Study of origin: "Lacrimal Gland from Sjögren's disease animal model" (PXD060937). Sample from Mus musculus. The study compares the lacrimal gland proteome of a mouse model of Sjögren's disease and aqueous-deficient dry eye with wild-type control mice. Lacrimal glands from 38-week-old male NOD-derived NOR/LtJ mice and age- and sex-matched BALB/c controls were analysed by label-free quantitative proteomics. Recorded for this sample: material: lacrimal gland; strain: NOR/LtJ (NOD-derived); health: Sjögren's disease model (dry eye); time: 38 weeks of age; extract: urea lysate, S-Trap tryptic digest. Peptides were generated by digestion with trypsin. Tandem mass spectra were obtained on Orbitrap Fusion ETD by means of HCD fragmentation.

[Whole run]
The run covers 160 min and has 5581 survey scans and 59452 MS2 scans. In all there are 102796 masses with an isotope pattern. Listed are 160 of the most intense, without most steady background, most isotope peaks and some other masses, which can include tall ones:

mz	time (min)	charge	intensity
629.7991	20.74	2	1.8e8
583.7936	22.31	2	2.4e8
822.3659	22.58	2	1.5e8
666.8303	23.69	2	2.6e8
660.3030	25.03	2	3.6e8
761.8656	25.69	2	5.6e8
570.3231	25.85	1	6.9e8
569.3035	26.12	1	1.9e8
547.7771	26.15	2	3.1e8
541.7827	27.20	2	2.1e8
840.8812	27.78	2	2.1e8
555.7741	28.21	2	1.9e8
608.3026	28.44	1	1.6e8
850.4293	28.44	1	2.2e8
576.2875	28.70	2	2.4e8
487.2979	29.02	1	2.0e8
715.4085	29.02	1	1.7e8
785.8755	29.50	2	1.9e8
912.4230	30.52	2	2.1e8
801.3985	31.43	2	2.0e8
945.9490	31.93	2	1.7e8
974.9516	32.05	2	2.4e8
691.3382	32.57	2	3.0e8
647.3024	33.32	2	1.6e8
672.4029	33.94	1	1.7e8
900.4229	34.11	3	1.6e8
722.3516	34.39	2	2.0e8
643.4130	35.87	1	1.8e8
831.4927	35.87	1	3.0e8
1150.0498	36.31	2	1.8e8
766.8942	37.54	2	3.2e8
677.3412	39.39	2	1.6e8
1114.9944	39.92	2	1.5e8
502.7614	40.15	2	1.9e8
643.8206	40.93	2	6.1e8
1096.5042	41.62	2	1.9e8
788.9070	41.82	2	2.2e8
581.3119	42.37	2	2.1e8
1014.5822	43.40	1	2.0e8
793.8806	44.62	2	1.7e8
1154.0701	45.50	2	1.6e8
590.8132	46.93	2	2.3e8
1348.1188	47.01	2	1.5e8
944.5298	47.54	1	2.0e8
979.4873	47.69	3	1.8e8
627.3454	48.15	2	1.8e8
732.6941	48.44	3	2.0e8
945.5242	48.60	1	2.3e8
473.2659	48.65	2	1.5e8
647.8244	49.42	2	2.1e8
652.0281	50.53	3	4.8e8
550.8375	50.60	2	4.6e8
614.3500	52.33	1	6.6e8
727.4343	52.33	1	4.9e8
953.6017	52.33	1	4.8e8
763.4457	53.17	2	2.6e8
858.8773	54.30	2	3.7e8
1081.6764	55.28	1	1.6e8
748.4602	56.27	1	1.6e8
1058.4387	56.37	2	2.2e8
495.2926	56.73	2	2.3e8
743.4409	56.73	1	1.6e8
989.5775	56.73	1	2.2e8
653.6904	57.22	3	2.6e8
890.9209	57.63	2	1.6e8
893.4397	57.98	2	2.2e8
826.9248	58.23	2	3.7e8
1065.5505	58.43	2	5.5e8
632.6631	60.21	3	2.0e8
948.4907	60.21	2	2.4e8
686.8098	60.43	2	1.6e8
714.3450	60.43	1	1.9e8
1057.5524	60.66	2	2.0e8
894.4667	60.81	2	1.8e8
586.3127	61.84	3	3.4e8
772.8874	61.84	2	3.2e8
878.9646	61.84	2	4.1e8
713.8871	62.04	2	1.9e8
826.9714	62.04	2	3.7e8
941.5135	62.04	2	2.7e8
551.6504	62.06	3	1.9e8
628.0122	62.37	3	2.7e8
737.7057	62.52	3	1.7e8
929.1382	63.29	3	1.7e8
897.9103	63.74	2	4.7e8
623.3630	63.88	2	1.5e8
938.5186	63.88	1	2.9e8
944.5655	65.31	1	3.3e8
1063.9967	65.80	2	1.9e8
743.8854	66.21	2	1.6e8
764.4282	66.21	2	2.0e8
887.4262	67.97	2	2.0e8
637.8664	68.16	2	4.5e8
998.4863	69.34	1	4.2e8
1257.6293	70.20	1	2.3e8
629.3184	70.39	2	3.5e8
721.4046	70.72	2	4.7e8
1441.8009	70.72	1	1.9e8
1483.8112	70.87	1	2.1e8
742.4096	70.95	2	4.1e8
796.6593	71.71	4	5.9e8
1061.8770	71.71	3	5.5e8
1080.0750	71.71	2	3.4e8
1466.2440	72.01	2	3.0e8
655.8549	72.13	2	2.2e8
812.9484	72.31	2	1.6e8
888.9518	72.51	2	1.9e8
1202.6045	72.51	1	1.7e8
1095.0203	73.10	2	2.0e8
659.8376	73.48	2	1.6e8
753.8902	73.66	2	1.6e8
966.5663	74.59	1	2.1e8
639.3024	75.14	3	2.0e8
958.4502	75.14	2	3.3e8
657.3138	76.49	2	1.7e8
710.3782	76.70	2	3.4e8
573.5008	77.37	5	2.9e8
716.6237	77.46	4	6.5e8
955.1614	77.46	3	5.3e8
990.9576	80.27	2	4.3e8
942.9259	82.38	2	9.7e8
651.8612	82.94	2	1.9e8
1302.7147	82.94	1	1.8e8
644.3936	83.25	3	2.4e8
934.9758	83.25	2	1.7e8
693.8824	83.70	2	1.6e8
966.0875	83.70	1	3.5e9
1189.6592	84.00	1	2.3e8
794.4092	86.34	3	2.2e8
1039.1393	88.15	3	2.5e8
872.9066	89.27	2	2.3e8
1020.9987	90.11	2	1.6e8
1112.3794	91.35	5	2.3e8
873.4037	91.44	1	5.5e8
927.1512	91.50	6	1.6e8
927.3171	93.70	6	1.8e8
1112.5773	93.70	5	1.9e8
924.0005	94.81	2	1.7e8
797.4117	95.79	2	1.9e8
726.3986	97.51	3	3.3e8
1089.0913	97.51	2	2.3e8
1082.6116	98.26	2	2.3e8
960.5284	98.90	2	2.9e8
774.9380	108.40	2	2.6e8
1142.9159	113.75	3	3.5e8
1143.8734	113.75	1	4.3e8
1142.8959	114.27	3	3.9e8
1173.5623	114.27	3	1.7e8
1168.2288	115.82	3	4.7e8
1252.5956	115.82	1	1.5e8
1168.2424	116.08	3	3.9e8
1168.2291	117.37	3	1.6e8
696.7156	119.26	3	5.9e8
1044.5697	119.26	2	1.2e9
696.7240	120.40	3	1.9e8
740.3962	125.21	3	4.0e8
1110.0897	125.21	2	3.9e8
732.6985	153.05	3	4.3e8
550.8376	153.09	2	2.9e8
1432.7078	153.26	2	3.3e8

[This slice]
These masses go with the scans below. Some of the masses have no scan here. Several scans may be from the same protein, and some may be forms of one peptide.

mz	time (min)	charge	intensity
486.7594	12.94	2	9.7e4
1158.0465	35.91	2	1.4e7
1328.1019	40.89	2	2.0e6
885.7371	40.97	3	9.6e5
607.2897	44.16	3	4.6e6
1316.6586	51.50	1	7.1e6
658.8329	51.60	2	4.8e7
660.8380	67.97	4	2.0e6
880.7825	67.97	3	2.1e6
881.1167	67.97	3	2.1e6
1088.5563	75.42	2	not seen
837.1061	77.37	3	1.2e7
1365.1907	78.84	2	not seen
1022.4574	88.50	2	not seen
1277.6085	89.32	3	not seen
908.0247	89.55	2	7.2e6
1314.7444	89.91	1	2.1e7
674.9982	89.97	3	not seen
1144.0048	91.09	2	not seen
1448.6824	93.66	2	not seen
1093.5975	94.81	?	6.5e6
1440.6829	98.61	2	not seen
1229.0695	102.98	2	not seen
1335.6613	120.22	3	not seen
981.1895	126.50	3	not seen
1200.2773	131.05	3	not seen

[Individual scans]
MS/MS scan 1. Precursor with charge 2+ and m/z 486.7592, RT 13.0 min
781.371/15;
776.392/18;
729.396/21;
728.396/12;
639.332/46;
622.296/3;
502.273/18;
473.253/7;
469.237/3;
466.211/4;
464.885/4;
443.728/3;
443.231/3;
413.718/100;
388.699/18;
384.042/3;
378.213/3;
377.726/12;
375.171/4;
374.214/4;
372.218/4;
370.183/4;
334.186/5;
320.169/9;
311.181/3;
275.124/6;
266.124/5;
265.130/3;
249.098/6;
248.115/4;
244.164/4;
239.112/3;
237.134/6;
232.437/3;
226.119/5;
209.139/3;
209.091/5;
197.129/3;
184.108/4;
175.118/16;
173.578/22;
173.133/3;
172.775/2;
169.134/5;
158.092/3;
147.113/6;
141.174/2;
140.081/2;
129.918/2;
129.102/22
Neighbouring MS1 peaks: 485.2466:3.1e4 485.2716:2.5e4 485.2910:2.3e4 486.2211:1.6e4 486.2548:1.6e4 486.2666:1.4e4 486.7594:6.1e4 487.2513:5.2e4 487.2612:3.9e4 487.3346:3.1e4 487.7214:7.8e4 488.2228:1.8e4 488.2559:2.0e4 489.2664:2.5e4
Possible identities: {"PVHHQAQR": "98%"}
Protein: ELAV-like protein 1 (Elavl1, P70372)
What each peak is: 175.118 y1 +R | 374.214 y3 +AQ | 502.273 y4 +Q | 639.332 y5 +H | 320.169 y5^2+ | 776.392 y6 +H | 388.699 y6^2+ | 197.129 b2 +PV | 334.186 b3 +H | 158.092 y1-NH3 | 781.371 b7-NH3 | 169.134 a2

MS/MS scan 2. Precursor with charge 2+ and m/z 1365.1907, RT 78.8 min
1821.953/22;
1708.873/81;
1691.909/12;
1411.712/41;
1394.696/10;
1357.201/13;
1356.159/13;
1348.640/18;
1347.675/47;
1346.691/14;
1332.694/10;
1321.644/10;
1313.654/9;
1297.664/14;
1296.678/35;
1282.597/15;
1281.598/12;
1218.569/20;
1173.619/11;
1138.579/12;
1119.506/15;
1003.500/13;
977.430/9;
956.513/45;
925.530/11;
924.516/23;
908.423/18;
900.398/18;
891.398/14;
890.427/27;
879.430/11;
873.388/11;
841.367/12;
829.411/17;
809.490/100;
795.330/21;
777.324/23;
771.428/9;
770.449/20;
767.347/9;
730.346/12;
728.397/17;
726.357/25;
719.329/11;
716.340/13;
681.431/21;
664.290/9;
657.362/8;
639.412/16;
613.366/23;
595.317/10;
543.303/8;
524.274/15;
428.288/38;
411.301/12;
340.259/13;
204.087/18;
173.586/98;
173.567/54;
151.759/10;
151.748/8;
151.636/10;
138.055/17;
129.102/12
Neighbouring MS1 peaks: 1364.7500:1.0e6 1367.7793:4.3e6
Possible identities: {"TEFTQGMILPTVN[Deamidated]GESVDPVGQPALK": "75%"}
Protein: Activator of 90 kDa heat shock protein ATPase homolog 1 (Ahsa1, Q8BK64), if the peptide is right
What each peak is: 428.288 y4 | 613.366 y6 +GQ | 809.490 y8 +PV | 924.516 y9 +D | 1296.678 y13 | 1411.712 y14 +N[Deamidated] | 1708.873 y17 +PTV | 1821.953 y18 +L | 664.290 b6 | 795.330 b7 +M | 908.423 b8 +I | 129.102 y1-H2O | 1394.696 y14-NH3 | 777.324 b7-H2O | 891.398 b8-NH3 | 1003.500 b9-H2O | 1356.159 p-H2O^2+

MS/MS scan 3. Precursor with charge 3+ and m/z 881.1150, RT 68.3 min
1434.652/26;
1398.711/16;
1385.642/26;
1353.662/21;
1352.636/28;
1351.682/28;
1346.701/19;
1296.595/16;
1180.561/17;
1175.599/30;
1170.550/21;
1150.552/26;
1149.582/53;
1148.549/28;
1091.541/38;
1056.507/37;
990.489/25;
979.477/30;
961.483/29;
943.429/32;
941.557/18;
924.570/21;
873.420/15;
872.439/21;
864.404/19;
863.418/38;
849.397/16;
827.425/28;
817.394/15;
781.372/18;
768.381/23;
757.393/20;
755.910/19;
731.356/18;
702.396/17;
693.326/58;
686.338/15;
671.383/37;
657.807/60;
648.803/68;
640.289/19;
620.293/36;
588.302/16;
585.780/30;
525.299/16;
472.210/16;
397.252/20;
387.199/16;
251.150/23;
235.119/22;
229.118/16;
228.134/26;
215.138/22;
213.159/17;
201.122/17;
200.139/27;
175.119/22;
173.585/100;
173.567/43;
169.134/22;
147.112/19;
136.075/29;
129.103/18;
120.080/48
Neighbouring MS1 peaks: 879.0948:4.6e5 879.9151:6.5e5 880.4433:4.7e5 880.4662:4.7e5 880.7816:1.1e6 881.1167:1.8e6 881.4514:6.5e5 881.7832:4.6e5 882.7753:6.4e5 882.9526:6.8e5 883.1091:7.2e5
Possible identities: {"IELNDGHSIPVLGFGTYATEEHLK as its M+1 isotope": "90%"}
Protein: Aldo-keto reductase family 1 member C18 (Akr1c18, Q8K023)
What each peak is: 147.112 y1 +K | 397.252 y3 +HL | 827.425 y7 | 990.489 y8 +Y | 1091.541 y9 +T | 1148.549 y10 +G | 1352.636 y12 +GF | 979.477 b9 | 1175.599 b11 +PV | 588.302 b11^2+ | 129.103 y1-H2O | 215.138 a2 | 120.080 immonium F | 136.075 immonium Y

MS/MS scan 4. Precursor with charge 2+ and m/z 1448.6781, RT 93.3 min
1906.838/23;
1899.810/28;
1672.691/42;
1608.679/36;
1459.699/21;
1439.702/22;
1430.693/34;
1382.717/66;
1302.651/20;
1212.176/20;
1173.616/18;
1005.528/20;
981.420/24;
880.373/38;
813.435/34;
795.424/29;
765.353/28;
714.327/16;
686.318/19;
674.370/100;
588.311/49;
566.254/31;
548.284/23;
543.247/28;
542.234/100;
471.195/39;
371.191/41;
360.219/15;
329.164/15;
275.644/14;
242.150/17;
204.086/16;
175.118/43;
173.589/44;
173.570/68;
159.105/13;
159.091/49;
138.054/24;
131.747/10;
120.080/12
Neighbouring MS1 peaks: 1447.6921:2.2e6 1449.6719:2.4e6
Possible identities: {"LQELESLIANLGTGDDM[Oxidation]VTDQAFEDR": "90%"}
Protein: Laminin subunit gamma-1 (Lamc1, P02468)
What each peak is: 175.118 y1 +R | 566.254 y4 +FED | 765.353 y6 +QA | 880.373 y7 +D | 981.420 y8 +T | 1672.691 y15 | 1899.810 y17 +NL | 242.150 b2 +LQ | 371.191 b3 +E | 813.435 b7 | 1608.679 y15-CH4SO | 1906.838 y18-CH4SO | 795.424 b7-H2O | 1439.702 p-H2O^2+ | 120.080 immonium F

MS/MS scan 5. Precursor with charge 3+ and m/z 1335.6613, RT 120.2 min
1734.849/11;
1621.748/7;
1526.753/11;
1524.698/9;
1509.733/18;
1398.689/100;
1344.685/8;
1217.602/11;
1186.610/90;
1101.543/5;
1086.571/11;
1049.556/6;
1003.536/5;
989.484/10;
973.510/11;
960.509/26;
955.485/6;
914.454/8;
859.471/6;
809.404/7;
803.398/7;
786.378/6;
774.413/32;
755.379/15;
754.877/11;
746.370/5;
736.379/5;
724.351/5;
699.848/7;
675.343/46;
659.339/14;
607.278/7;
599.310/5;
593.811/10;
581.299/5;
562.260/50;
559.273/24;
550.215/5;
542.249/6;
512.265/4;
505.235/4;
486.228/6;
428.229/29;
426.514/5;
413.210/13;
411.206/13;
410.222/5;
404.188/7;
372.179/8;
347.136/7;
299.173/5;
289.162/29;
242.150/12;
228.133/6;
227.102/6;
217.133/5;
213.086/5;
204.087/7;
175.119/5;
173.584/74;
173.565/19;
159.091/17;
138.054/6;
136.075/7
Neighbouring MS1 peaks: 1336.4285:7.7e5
Possible identities: {"QLWMPFSVLDSLNLEEIYNSVQPDPESVVLGTDGGR": "90%"}
Protein: SEC23-interacting protein (Sec23ip, Q6NZC7)
What each peak is: 175.119 y1 +R | 289.162 y3 +GG | 404.188 y4 +D | 505.235 y5 +T | 562.260 y6 +G | 675.343 y7 +L | 774.413 y8 +V | 960.509 y10 +SV | 1186.610 y12 +PE | 593.811 y12^2+ | 1398.689 y14 +PD | 699.848 y14^2+ | 1526.753 y15 +Q | 242.150 b2 +QL | 428.229 b3 +W | 559.273 b4 +M | 803.398 b6 +PF | 989.484 b8 +SV | 1217.602 b10 +LD | 1509.733 y15-NH3 | 754.877 y15-H2O^2+ | 410.222 b3-H2O | 411.206 b3-NH3 | 542.249 b4-NH3 | 213.086 internal PD | 227.102 internal PE | 228.133 internal LN | 372.179 internal LEE | 659.339 internal PFSVLD | 136.075 immonium Y | 159.091 immonium W | 755.379 y15-H2O^2+ M+1

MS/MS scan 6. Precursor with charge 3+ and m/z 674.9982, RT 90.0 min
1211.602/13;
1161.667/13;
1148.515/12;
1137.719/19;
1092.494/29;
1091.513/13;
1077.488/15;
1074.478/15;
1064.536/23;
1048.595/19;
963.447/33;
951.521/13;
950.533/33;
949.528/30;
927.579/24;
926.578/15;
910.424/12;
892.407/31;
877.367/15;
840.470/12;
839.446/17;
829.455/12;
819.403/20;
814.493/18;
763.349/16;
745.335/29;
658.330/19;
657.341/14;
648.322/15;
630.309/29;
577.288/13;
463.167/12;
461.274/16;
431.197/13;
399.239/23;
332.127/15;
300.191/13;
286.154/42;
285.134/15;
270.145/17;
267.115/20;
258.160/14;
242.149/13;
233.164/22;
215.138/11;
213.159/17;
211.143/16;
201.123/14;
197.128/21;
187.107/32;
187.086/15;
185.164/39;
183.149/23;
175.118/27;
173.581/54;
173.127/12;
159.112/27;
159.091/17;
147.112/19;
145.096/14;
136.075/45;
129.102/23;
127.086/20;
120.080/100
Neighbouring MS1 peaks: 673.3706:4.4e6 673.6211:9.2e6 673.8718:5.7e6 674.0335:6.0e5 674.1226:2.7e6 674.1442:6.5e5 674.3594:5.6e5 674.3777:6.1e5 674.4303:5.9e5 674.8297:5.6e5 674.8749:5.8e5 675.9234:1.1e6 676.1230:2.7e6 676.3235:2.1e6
Possible identities: unassigned

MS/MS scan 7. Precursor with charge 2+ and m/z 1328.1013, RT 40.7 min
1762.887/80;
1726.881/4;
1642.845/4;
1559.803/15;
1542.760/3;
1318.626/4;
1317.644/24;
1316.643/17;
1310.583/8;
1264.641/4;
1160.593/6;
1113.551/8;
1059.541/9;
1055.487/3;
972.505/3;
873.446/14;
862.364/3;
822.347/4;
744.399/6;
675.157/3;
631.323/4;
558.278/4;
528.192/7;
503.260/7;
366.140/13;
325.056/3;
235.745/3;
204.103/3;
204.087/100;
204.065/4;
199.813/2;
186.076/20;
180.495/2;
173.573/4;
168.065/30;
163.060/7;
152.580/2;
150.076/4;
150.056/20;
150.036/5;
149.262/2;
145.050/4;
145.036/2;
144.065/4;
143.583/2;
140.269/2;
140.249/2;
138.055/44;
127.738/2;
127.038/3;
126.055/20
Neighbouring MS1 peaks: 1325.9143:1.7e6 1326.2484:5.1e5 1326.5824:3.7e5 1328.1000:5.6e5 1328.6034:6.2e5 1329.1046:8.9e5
Possible identities: {"ALN[Glycan:HexNAc3Hex3]TTSVELQEAQR": "90%"}
Protein: Prominin-2 (Prom2, Q3UUY6)
What each peak is: 503.260 y4 | 631.323 y5 +Q | 744.399 y6 +L | 873.446 y7 +E | 972.505 y8 +V | 1059.541 y9 +S | 1160.593 y10 +T | 138.055 HexNAc fragment | 144.065 HexNAc fragment | 168.065 HexNAc-2H2O | 186.076 HexNAc-H2O | 204.087 HexNAc | 366.140 HexHexNAc | 528.192 Hex2HexNAc | 1559.803 Y0 | 1762.887 Y1

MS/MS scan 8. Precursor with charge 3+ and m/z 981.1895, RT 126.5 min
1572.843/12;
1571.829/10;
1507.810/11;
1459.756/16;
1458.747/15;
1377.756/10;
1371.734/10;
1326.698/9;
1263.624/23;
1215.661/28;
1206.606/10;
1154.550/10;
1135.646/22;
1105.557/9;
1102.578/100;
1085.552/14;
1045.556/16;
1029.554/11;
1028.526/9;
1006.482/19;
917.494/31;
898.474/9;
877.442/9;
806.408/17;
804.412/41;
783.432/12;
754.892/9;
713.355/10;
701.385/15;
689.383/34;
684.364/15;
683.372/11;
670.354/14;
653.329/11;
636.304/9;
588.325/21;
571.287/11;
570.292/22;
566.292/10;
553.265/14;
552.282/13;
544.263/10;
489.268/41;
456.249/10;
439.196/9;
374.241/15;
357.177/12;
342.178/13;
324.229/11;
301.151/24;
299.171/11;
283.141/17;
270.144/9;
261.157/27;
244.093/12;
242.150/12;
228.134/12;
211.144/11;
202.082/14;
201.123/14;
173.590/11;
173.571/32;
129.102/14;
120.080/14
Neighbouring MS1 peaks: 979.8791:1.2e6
Possible identities: {"NSVSSLLSQLNNLLDQLGQLDTVDLNK": "99%"}
Protein: Laminin subunit gamma-1 (Lamc1, P02468)
What each peak is: 261.157 y2 +NK | 374.241 y3 +L | 489.268 y4 +D | 689.383 y6 +TV | 804.412 y7 +D | 917.494 y8 +L | 1045.556 y9 +Q | 1102.578 y10 +G | 1215.661 y11 +L | 1458.747 y13 +DQ | 1571.829 y14 +L | 202.082 b2 +NS | 301.151 b3 +V | 701.385 b7 | 1029.554 b10 +SQL | 129.102 y1-H2O | 1028.526 y9-NH3 | 1085.552 y10-NH3 | 1326.698 y12-NH3 | 283.141 b3-H2O | 570.292 b6-H2O | 683.372 b7-H2O | 684.364 b7-NH3 | 201.123 internal SL | 228.134 internal LN | 242.150 internal QL | 244.093 internal DQ | 299.171 internal QLG | 342.178 internal LNN | 357.177 internal LDQ | 456.249 internal NLLD | 1459.756 y13 M+1 | 1572.843 y14 M+1

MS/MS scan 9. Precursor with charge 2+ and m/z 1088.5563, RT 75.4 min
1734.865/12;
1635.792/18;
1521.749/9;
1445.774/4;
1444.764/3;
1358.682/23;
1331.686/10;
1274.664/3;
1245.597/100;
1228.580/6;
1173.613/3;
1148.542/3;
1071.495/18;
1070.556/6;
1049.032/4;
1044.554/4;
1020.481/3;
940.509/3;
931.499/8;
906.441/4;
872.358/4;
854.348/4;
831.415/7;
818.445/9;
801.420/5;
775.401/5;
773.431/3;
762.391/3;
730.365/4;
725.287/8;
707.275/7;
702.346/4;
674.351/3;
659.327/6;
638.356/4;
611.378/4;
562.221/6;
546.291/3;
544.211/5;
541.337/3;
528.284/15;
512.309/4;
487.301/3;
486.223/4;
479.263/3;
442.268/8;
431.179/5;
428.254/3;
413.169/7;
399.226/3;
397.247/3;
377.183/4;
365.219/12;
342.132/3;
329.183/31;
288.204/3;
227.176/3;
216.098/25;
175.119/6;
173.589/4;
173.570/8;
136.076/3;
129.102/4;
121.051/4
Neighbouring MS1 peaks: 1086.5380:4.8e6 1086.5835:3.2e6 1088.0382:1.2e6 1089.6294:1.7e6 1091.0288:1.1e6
Possible identities: {"TNLIVNYLPQNMTQEELR": "99%"}
Protein: ELAV-like protein 1 (Elavl1, P70372)
What each peak is: 175.119 y1 +R | 288.204 y2 +L | 546.291 y4 +EE | 674.351 y5 +Q | 775.401 y6 +T | 906.441 y7 +M | 1020.481 y8 +N | 1148.542 y9 +Q | 1245.597 y10 +P | 1358.682 y11 +L | 1521.749 y12 +Y | 1635.792 y13 +N | 1734.865 y14 +V | 216.098 b2 +TN | 329.183 b3 +L | 442.268 b4 +I | 541.337 b5 +V | 818.445 b7 +NY | 528.284 y4-H2O | 1228.580 y10-NH3 | 638.356 b6-NH3 | 801.420 b7-NH3 | 227.176 internal LI | 377.183 internal VNY | 136.076 immonium Y
Looks chimeric with: WNTDNTLGTEITVEDQLAR, charge 2, m/z 1088.53; its peaks: 487.301 y4 | 1173.613 y10 | 1274.664 y11 | 1331.686 y12 | 1444.764 y13

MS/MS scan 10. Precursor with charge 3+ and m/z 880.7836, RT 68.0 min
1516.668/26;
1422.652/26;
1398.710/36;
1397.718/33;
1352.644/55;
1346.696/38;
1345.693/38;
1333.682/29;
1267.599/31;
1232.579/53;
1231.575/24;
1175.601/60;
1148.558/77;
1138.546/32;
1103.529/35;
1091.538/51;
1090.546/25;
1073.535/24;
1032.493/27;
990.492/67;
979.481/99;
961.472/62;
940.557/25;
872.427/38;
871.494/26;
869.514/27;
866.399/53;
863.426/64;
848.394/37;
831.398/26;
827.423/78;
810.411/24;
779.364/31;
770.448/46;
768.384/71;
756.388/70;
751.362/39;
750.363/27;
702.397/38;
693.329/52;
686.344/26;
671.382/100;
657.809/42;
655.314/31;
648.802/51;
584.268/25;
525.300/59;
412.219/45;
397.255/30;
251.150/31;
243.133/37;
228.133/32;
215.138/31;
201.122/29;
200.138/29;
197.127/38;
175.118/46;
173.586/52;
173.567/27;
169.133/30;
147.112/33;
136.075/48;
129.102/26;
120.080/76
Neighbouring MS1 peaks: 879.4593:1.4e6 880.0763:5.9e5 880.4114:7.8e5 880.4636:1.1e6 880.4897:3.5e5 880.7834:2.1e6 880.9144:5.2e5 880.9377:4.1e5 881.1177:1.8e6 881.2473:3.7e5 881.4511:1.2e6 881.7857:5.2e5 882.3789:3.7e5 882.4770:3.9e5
Possible identities: {"IELNDGHSIPVLGFGTYATEEHLK": "99%"}
Protein: Aldo-keto reductase family 1 member C18 (Akr1c18, Q8K023)
What each peak is: 147.112 y1 +K | 397.255 y3 +HL | 756.388 y6 +TEE | 827.423 y7 +A | 990.492 y8 +Y | 1091.538 y9 +T | 1148.558 y10 +G | 1352.644 y12 +GF | 243.133 b2 +IE | 779.364 b7 | 866.399 b8 +S | 979.481 b9 +I | 1175.601 b11 +PV | 1345.693 b13 +LG | 129.102 y1-H2O | 1073.535 y9-H2O | 848.394 b8-H2O | 961.472 b9-H2O | 215.138 a2 | 169.133 internal PV-CO | 197.127 internal PV | 200.138 internal LN-CO | 201.122 internal SI | 228.133 internal LN | 251.150 internal HL | 120.080 immonium F | 136.075 immonium Y | 1346.696 b13 M+1

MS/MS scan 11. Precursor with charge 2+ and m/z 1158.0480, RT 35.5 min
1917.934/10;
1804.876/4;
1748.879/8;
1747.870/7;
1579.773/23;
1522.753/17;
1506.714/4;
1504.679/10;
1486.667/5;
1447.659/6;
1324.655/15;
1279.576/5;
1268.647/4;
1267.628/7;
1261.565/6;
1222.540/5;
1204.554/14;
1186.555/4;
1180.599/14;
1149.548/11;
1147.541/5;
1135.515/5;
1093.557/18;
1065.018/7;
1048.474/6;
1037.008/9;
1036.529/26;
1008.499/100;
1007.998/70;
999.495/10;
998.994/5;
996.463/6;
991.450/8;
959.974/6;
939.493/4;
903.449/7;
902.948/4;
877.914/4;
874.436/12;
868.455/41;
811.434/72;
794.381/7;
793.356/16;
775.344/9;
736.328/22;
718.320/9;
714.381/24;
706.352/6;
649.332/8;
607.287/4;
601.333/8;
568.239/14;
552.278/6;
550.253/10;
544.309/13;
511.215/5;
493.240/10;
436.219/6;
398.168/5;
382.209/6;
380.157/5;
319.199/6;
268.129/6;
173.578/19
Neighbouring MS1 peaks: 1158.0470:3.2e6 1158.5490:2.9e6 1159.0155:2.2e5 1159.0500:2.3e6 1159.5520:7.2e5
Possible identities: {"VTGTGTGTGTGTGTGTGTGTGTGTGTAK": "60%"}
Protein: Putative per-hexamer repeat protein 5 (Phxr5, P08399), if the peptide is right
What each peak is: 319.199 y3 +TAK | 1008.499 y12 | 1267.628 y15 +TGT | 1324.655 y16 +G | 991.450 b12 | 1048.474 b13 +G | 1149.548 b14 +T | 1447.659 b18-H2O | 1504.679 b19-H2O

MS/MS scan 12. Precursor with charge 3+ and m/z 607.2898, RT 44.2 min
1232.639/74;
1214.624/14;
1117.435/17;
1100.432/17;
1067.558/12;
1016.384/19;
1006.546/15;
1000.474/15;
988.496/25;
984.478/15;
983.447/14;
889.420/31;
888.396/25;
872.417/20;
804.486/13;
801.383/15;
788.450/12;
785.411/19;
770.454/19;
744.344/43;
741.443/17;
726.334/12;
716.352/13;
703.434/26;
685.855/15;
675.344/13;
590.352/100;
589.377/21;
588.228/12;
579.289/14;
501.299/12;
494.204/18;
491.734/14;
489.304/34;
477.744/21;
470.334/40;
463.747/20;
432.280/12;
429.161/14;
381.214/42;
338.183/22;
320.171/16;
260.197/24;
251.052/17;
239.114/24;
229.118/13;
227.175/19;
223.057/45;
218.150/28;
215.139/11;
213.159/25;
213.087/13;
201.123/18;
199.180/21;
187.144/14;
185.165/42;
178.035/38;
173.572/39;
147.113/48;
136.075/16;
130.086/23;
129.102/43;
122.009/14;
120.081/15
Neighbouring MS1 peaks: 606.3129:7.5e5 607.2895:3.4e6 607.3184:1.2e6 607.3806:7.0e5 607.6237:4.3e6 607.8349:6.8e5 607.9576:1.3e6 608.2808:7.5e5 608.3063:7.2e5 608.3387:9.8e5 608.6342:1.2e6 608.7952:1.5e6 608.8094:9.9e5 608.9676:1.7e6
Possible identities: {"C[Methylthio]TVTHPESDTLTGTIAK": "99%"}
Protein: Ig-like domain-containing protein (Q9DCD9)
What each peak is: 147.113 y1 +K | 218.150 y2 +A | 432.280 y4 +TI | 489.304 y5 +G | 590.352 y6 +T | 703.434 y7 +L | 804.486 y8 +T | 1006.546 y10 +SD | 1232.639 y12 +PE | 785.411 y15^2+ +VTH | 251.052 b2 +C[Methylthio]T | 588.228 b5 +VTH | 1016.384 b9 | 1117.435 b10 +T | 129.102 y1-H2O | 130.086 y1-NH3 | 201.123 y2-NH3 | 1214.624 y12-H2O | 122.009 a1 | 223.057 a2 | 320.171 internal VTH-H2O | 338.183 internal VTH | 429.161 internal PESD

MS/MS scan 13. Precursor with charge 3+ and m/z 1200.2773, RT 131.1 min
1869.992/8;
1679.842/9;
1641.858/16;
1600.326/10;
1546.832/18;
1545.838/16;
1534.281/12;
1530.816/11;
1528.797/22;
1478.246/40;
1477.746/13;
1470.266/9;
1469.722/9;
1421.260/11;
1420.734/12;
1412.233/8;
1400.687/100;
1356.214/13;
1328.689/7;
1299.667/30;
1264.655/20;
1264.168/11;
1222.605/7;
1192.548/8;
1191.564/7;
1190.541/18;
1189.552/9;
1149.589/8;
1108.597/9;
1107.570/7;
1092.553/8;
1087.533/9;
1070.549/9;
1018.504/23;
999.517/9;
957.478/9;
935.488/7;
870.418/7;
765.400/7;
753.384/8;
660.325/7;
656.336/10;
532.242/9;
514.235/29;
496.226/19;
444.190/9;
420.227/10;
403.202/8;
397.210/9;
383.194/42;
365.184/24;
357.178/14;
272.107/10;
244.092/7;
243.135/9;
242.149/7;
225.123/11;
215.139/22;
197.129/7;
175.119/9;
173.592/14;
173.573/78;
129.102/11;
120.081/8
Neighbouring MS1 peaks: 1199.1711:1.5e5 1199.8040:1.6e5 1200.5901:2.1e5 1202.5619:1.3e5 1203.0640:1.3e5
Possible identities: {"EIGTMIDQIAETLWEQVLKPLGDNLMEENIR": "99%"}
Protein: Atlastin-2 (Atl2, Q6PA06)
What each peak is: 175.119 y1 +R | 660.325 y5 | 1018.504 y8 +NLM | 1190.541 y10 +GD | 1400.687 y12 +PL | 1528.797 y13 +K | 1641.858 y14 +L | 999.517 y17^2+ +EQV | 1092.553 y18^2+ +W | 1264.168 y21^2+ +ETL | 1299.667 y22^2+ +A | 1356.214 y23^2+ +I | 1477.746 y25^2+ +DQ | 1534.281 y26^2+ +I | 243.135 b2 +EI | 532.242 b5 +GTM | 1470.266 b26^2+ | 225.123 b2-H2O | 383.194 b4-H2O | 514.235 b5-H2O | 870.418 b8-H2O | 215.139 a2 | 242.149 internal QI | 244.092 internal DQ | 357.178 internal IDQ | 403.202 internal IGTM | 444.190 internal WEQ | 1478.246 y25^2+ M+1

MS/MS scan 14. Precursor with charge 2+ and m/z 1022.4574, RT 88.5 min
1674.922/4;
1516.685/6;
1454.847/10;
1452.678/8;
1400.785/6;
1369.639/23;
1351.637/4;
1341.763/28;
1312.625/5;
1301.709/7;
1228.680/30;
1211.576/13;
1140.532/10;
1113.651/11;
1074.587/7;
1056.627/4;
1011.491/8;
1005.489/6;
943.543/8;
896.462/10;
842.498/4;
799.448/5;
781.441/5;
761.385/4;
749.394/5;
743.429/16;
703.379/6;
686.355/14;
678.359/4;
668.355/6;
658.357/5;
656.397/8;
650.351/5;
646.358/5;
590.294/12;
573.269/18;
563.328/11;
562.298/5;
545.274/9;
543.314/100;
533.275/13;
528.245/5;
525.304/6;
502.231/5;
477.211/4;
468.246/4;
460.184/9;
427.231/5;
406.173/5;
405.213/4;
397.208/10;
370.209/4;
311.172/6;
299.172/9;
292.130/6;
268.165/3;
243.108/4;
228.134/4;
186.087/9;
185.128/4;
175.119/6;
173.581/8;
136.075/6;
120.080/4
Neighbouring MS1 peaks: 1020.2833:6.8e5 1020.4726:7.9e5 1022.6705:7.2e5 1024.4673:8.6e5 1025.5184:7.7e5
Possible identities: {"GQNDLM[Oxidation]GTAEDFADQFLR": "99%"}
Protein: Surfeit locus protein 4 (Surf4, Q64310)
What each peak is: 175.119 y1 +R | 563.328 y4 +QFL | 678.359 y5 +D | 749.394 y6 +A | 896.462 y7 +F | 1011.491 y8 +D | 1140.532 y9 +E | 1211.576 y10 +A | 1312.625 y11 +T | 1369.639 y12 +G | 1516.685 y13 +M[Oxidation] | 186.087 b2 +GQ | 528.245 b5 +NDL | 1351.637 y12-H2O | 1452.678 y13-CH4SO | 120.080 immonium F
Looks chimeric with: VFSPNVVNLTLVDLPGMTK, charge 2, m/z 1022.57; its peaks: 533.275 y5 | 545.274 b5 | 646.358 y6 | 761.385 y7 | 1074.587 y10 | 1301.709 y12 | 1400.785 y13

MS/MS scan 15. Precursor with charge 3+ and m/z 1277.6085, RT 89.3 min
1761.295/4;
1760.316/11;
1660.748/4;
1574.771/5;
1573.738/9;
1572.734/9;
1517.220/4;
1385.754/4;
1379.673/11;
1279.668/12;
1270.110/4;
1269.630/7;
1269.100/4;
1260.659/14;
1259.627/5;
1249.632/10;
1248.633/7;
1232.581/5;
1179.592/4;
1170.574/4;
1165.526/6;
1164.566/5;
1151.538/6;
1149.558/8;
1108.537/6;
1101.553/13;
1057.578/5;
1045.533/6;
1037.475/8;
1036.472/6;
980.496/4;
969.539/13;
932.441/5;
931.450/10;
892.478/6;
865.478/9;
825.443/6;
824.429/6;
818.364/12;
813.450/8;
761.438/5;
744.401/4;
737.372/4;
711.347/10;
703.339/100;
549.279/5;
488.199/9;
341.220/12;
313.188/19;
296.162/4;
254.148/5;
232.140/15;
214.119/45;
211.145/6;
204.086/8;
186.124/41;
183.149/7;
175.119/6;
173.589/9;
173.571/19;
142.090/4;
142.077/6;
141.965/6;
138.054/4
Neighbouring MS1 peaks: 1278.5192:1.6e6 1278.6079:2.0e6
Possible identities: {"NVVPIC[Methylthio]QPSAGVHIVMPGYYSPENMGLLDPATSDGR": "90%"}
Protein: Glycerol-3-phosphate dehydrogenase, mitochondrial (Gpd2, Q64521)
What each peak is: 175.119 y1 +R | 232.140 y2 +G | 703.339 y7 | 818.364 y8 +D | 931.450 y9 +L | 1101.553 y11 +GL | 1572.734 y15 | 214.119 b2 +NV | 313.188 b3 +V | 296.162 b3-NH3 | 186.124 a2 | 183.149 internal PI-CO | 211.145 internal PI | 488.199 internal PIC[Methylthio]Q | 549.279 internal PSAGVH | 1573.738 y15 M+1

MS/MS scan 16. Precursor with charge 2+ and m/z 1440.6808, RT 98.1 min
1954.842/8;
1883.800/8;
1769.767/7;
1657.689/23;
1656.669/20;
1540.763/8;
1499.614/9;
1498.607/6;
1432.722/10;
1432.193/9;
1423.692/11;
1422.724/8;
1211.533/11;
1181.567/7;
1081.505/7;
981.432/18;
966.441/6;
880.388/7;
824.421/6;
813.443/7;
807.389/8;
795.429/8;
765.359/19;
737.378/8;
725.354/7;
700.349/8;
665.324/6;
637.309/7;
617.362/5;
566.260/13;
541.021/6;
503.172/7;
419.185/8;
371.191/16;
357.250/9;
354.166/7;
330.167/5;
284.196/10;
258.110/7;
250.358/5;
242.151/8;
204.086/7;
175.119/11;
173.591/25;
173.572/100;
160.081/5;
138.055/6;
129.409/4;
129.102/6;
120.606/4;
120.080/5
Compared with scan 4, the neutral mass is about 15.99 Da lighter. The peaks in common include scan 4's b2, b3, b7, y1, y4, y6, y7 and y8. Moved by the same mass: that scan's y15 to 1656.669, y17 to 1883.800.
Possible identities: {"LQELESLIANLGTGDDMVTDQAFEDR": "99%"}
Protein: Laminin subunit gamma-1 (Lamc1, P02468)
What each peak is: 175.119 y1 +R | 419.185 y3 +ED | 566.260 y4 +F | 765.359 y6 +QA | 880.388 y7 +D | 981.432 y8 +T | 1211.533 y10 +MV | 1498.607 y13 +GDD | 1656.669 y15 +GT | 1769.767 y16 +L | 1883.800 y17 +N | 1954.842 y18 +A | 242.151 b2 +LQ | 371.191 b3 +E | 700.349 b6 +LES | 813.443 b7 +L | 354.166 b3-NH3 | 795.429 b7-H2O | 1422.724 b14-NH3 | 1432.193 p-NH3^2+ | 330.167 internal LES | 120.080 immonium F | 1499.614 y13 M+1

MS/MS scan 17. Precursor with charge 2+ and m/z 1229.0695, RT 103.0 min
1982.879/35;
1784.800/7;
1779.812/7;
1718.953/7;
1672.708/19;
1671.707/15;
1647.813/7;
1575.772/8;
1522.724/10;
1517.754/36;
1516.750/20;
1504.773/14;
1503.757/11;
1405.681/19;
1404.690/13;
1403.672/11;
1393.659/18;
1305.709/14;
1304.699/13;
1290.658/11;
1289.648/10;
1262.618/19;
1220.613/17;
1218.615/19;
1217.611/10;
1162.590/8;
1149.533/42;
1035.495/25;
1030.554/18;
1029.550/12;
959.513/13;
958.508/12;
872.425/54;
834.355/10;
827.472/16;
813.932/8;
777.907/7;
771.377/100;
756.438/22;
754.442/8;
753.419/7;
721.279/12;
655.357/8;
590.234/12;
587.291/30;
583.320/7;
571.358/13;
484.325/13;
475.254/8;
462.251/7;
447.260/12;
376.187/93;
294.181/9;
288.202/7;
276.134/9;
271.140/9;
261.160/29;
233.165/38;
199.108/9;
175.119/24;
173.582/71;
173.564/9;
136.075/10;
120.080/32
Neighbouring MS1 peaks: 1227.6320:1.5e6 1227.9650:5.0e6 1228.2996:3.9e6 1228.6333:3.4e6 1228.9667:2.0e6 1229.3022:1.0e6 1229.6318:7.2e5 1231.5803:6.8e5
Possible identities: {"FIDVPTLC[Methylthio]EMLNYTPSPSNNR": "99%"}
Protein: Mannose-6-phosphate isomerase (Mpi, Q924M7)
What each peak is: 175.119 y1 +R | 587.291 y5 | 771.377 y7 +PS | 872.425 y8 +T | 1035.495 y9 +Y | 1149.533 y10 +N | 1262.618 y11 +L | 1393.659 y12 +M | 1671.707 y14 +C[Methylthio]E | 1784.800 y15 +L | 1982.879 y17 +PT | 261.160 b2 +FI | 376.187 b3 +D | 475.254 b4 +V | 233.165 a2 | 447.260 a4 | 199.108 internal PT | 590.234 internal PTLC[Methylthio]E | 120.080 immonium F | 136.075 immonium Y | 1672.708 y14 M+1
Looks chimeric with: AQAALQAVNSVQSGNLALAASAAAVDAGMAMAGQSPVLR, charge 3, m/z 1227.63; its peaks: 271.140 b3 | 288.202 y2 | 484.325 y4 | 571.358 y5 | 583.320 b6 | 756.438 y7 | 827.472 y8 | 1029.550 y10 | 1217.611 y12 | 1403.672 y14

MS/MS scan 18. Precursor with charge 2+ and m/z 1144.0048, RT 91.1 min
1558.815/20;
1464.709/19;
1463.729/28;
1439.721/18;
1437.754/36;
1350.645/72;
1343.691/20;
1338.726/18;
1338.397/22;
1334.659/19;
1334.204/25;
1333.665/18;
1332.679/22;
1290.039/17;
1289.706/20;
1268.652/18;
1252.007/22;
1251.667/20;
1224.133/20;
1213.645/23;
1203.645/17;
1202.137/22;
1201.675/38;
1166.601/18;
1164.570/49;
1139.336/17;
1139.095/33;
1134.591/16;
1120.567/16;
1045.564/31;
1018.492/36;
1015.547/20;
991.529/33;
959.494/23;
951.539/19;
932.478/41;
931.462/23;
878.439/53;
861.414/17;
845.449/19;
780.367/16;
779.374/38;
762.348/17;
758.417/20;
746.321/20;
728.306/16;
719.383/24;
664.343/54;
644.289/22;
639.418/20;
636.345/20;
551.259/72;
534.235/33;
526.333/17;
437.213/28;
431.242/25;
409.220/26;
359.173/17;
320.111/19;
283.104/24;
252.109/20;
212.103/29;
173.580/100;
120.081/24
Possible identities: {"GETDEEYLWC[Methylthio]IEQTLHFK": "90%"}
Protein: Adenosylhomocysteinase (Ahcy, P50247)
What each peak is: 431.242 y3 +HFK | 1015.547 y8 | 1164.570 y9 +C[Methylthio] | 1350.645 y10 +W | 1463.729 y11 +L | 878.439 y13^2+ +EY | 120.081 immonium F

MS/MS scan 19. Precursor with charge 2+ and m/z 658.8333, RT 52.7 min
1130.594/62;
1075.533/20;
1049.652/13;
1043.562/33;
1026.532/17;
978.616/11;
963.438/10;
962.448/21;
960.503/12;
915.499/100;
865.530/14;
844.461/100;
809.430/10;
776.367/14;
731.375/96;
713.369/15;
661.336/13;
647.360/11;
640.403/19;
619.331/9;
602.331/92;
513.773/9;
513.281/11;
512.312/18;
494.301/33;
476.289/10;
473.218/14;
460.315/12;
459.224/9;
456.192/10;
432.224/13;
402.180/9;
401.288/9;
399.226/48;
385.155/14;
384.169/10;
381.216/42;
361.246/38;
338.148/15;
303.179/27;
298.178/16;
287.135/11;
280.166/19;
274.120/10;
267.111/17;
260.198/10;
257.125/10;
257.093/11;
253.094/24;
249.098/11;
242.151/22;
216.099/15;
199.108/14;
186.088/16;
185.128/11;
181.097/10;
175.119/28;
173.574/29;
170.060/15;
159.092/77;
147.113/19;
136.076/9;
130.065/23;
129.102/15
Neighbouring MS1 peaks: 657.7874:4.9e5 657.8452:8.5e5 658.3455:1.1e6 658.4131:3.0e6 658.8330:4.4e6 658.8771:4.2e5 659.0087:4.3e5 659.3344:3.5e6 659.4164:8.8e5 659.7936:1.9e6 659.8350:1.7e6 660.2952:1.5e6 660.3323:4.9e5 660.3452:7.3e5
Possible identities: {"WSQALEGLEQR": "99%"}
Protein: Prominin-2 (Prom2, Q3UUY6)
What each peak is: 175.119 y1 +R | 303.179 y2 +Q | 432.224 y3 +E | 602.331 y5 +GL | 731.375 y6 +E | 844.461 y7 +L | 915.499 y8 +A | 1043.562 y9 +Q | 1130.594 y10 +S | 274.120 b2 +WS | 402.180 b3 +Q | 473.218 b4 +A | 713.369 y6-H2O | 1026.532 y9-NH3 | 513.281 y9-H2O^2+ | 513.773 y9-NH3^2+ | 384.169 b3-H2O | 385.155 b3-NH3 | 456.192 b4-NH3 | 185.128 internal AL | 216.099 internal SQ | 287.135 internal SQA | 159.092 immonium W

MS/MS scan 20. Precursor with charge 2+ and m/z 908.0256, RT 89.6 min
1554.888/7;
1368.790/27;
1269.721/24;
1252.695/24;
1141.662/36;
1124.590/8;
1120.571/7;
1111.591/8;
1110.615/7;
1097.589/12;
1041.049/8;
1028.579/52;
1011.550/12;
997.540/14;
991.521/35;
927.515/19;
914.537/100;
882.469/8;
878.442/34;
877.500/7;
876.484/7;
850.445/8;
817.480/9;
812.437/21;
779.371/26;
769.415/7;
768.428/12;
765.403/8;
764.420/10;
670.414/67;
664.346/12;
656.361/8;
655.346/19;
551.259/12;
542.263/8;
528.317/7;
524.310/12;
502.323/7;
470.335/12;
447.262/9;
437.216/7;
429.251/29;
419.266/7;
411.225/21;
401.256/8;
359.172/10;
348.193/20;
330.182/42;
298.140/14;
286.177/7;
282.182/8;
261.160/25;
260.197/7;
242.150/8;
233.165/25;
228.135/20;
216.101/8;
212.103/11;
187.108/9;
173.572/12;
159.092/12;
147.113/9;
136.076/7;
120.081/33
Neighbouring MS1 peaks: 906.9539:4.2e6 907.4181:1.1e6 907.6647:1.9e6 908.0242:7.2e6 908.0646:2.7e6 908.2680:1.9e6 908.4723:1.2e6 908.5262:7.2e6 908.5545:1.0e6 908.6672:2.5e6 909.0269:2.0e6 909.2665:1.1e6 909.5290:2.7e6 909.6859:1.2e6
Possible identities: {"FLSVVQLNPFPAELIK": "99%"}
Protein: Prominin-2 (Prom2, Q3UUY6)
What each peak is: 147.113 y1 +K | 260.197 y2 +I | 502.323 y4 +EL | 670.414 y6 +PA | 817.480 y7 +F | 914.537 y8 +P | 1028.579 y9 +N | 1141.662 y10 +L | 1269.721 y11 +Q | 1368.790 y12 +V | 1554.888 y14 +SV | 261.160 b2 +FL | 348.193 b3 +S | 447.262 b4 +V | 1011.550 y9-NH3 | 1252.695 y11-NH3 | 330.182 b3-H2O | 429.251 b4-H2O | 528.317 b5-H2O | 233.165 a2 | 419.266 a4 | 187.108 internal SV | 212.103 internal NP | 228.135 internal VQ | 242.150 internal QL | 286.177 internal SVV | 298.140 internal PAE | 359.172 internal NPF | 411.225 internal PAEL | 524.310 internal PAELI | 542.263 internal PFPAE | 655.346 internal PFPAEL | 120.081 immonium F

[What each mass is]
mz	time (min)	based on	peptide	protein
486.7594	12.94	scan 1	PVHHQAQR	Elavl1
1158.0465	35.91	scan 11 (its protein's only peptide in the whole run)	VTGTGTGTGTGTGTGTGTGTGTGTGTAK (uncertain)	Phxr5, if the peptide is right (rests on one peptide)
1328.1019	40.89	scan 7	ALN[Glycan:HexNAc3Hex3]TTSVELQEAQR	Prom2
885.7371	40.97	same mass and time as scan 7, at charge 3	ALN[Glycan:HexNAc3Hex3]TTSVELQEAQR	Prom2
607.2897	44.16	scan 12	C[Methylthio]TVTHPESDTLTGTIAK	Ig-like domain-containing protein (Q9DCD9)
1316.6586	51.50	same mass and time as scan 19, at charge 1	WSQALEGLEQR	Prom2
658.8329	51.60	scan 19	WSQALEGLEQR	Prom2
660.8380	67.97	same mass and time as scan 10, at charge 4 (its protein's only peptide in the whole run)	IELNDGHSIPVLGFGTYATEEHLK	Akr1c18 (rests on one peptide)
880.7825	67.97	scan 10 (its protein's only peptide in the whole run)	IELNDGHSIPVLGFGTYATEEHLK	Akr1c18 (rests on one peptide)
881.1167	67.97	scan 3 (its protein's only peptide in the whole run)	IELNDGHSIPVLGFGTYATEEHLK as its M+1 isotope	Akr1c18 (rests on one peptide)
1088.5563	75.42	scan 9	TNLIVNYLPQNMTQEELR	Elavl1
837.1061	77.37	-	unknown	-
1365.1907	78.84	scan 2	TEFTQGMILPTVN[Deamidated]GESVDPVGQPALK (uncertain)	Ahsa1, if the peptide is right
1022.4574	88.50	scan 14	GQNDLM[Oxidation]GTAEDFADQFLR	Surf4
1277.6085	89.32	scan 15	NVVPIC[Methylthio]QPSAGVHIVMPGYYSPENMGLLDPATSDGR	Gpd2
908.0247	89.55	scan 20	FLSVVQLNPFPAELIK	Prom2
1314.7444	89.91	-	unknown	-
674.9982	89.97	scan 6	unknown	-
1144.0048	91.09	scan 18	GETDEEYLWC[Methylthio]IEQTLHFK	Ahcy
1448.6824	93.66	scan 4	LQELESLIANLGTGDDM[Oxidation]VTDQAFEDR	Lamc1
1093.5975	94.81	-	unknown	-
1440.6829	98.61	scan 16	LQELESLIANLGTGDDMVTDQAFEDR	Lamc1
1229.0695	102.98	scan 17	FIDVPTLC[Methylthio]EMLNYTPSPSNNR	Mpi
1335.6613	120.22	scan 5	QLWMPFSVLDSLNLEEIYNSVQPDPESVVLGTDGGR	Sec23ip
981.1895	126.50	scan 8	NSVSSLLSQLNNLLDQLGQLDTVDLNK	Lamc1
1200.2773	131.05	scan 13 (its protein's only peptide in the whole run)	EIGTMIDQIAETLWEQVLKPLGDNLMEENIR	Atl2 (rests on one peptide)

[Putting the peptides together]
- Scans 1 and 9: 2 peptides of ELAV-like protein 1 (Elavl1, P70372). These scans cover residues 20-37 and 210-217 of its 326 residues.
- Scans 4, 8 and 16: 2 peptides of Laminin subunit gamma-1 (Lamc1, P02468). These scans cover residues 1047-1072 and 1506-1532 of its 1607 residues.
- Scans 7, 19 and 20: 3 peptides of Prominin-2 (Prom2, Q3UUY6). These scans cover residues 70-85, 268-281 and 401-411 of its 835 residues.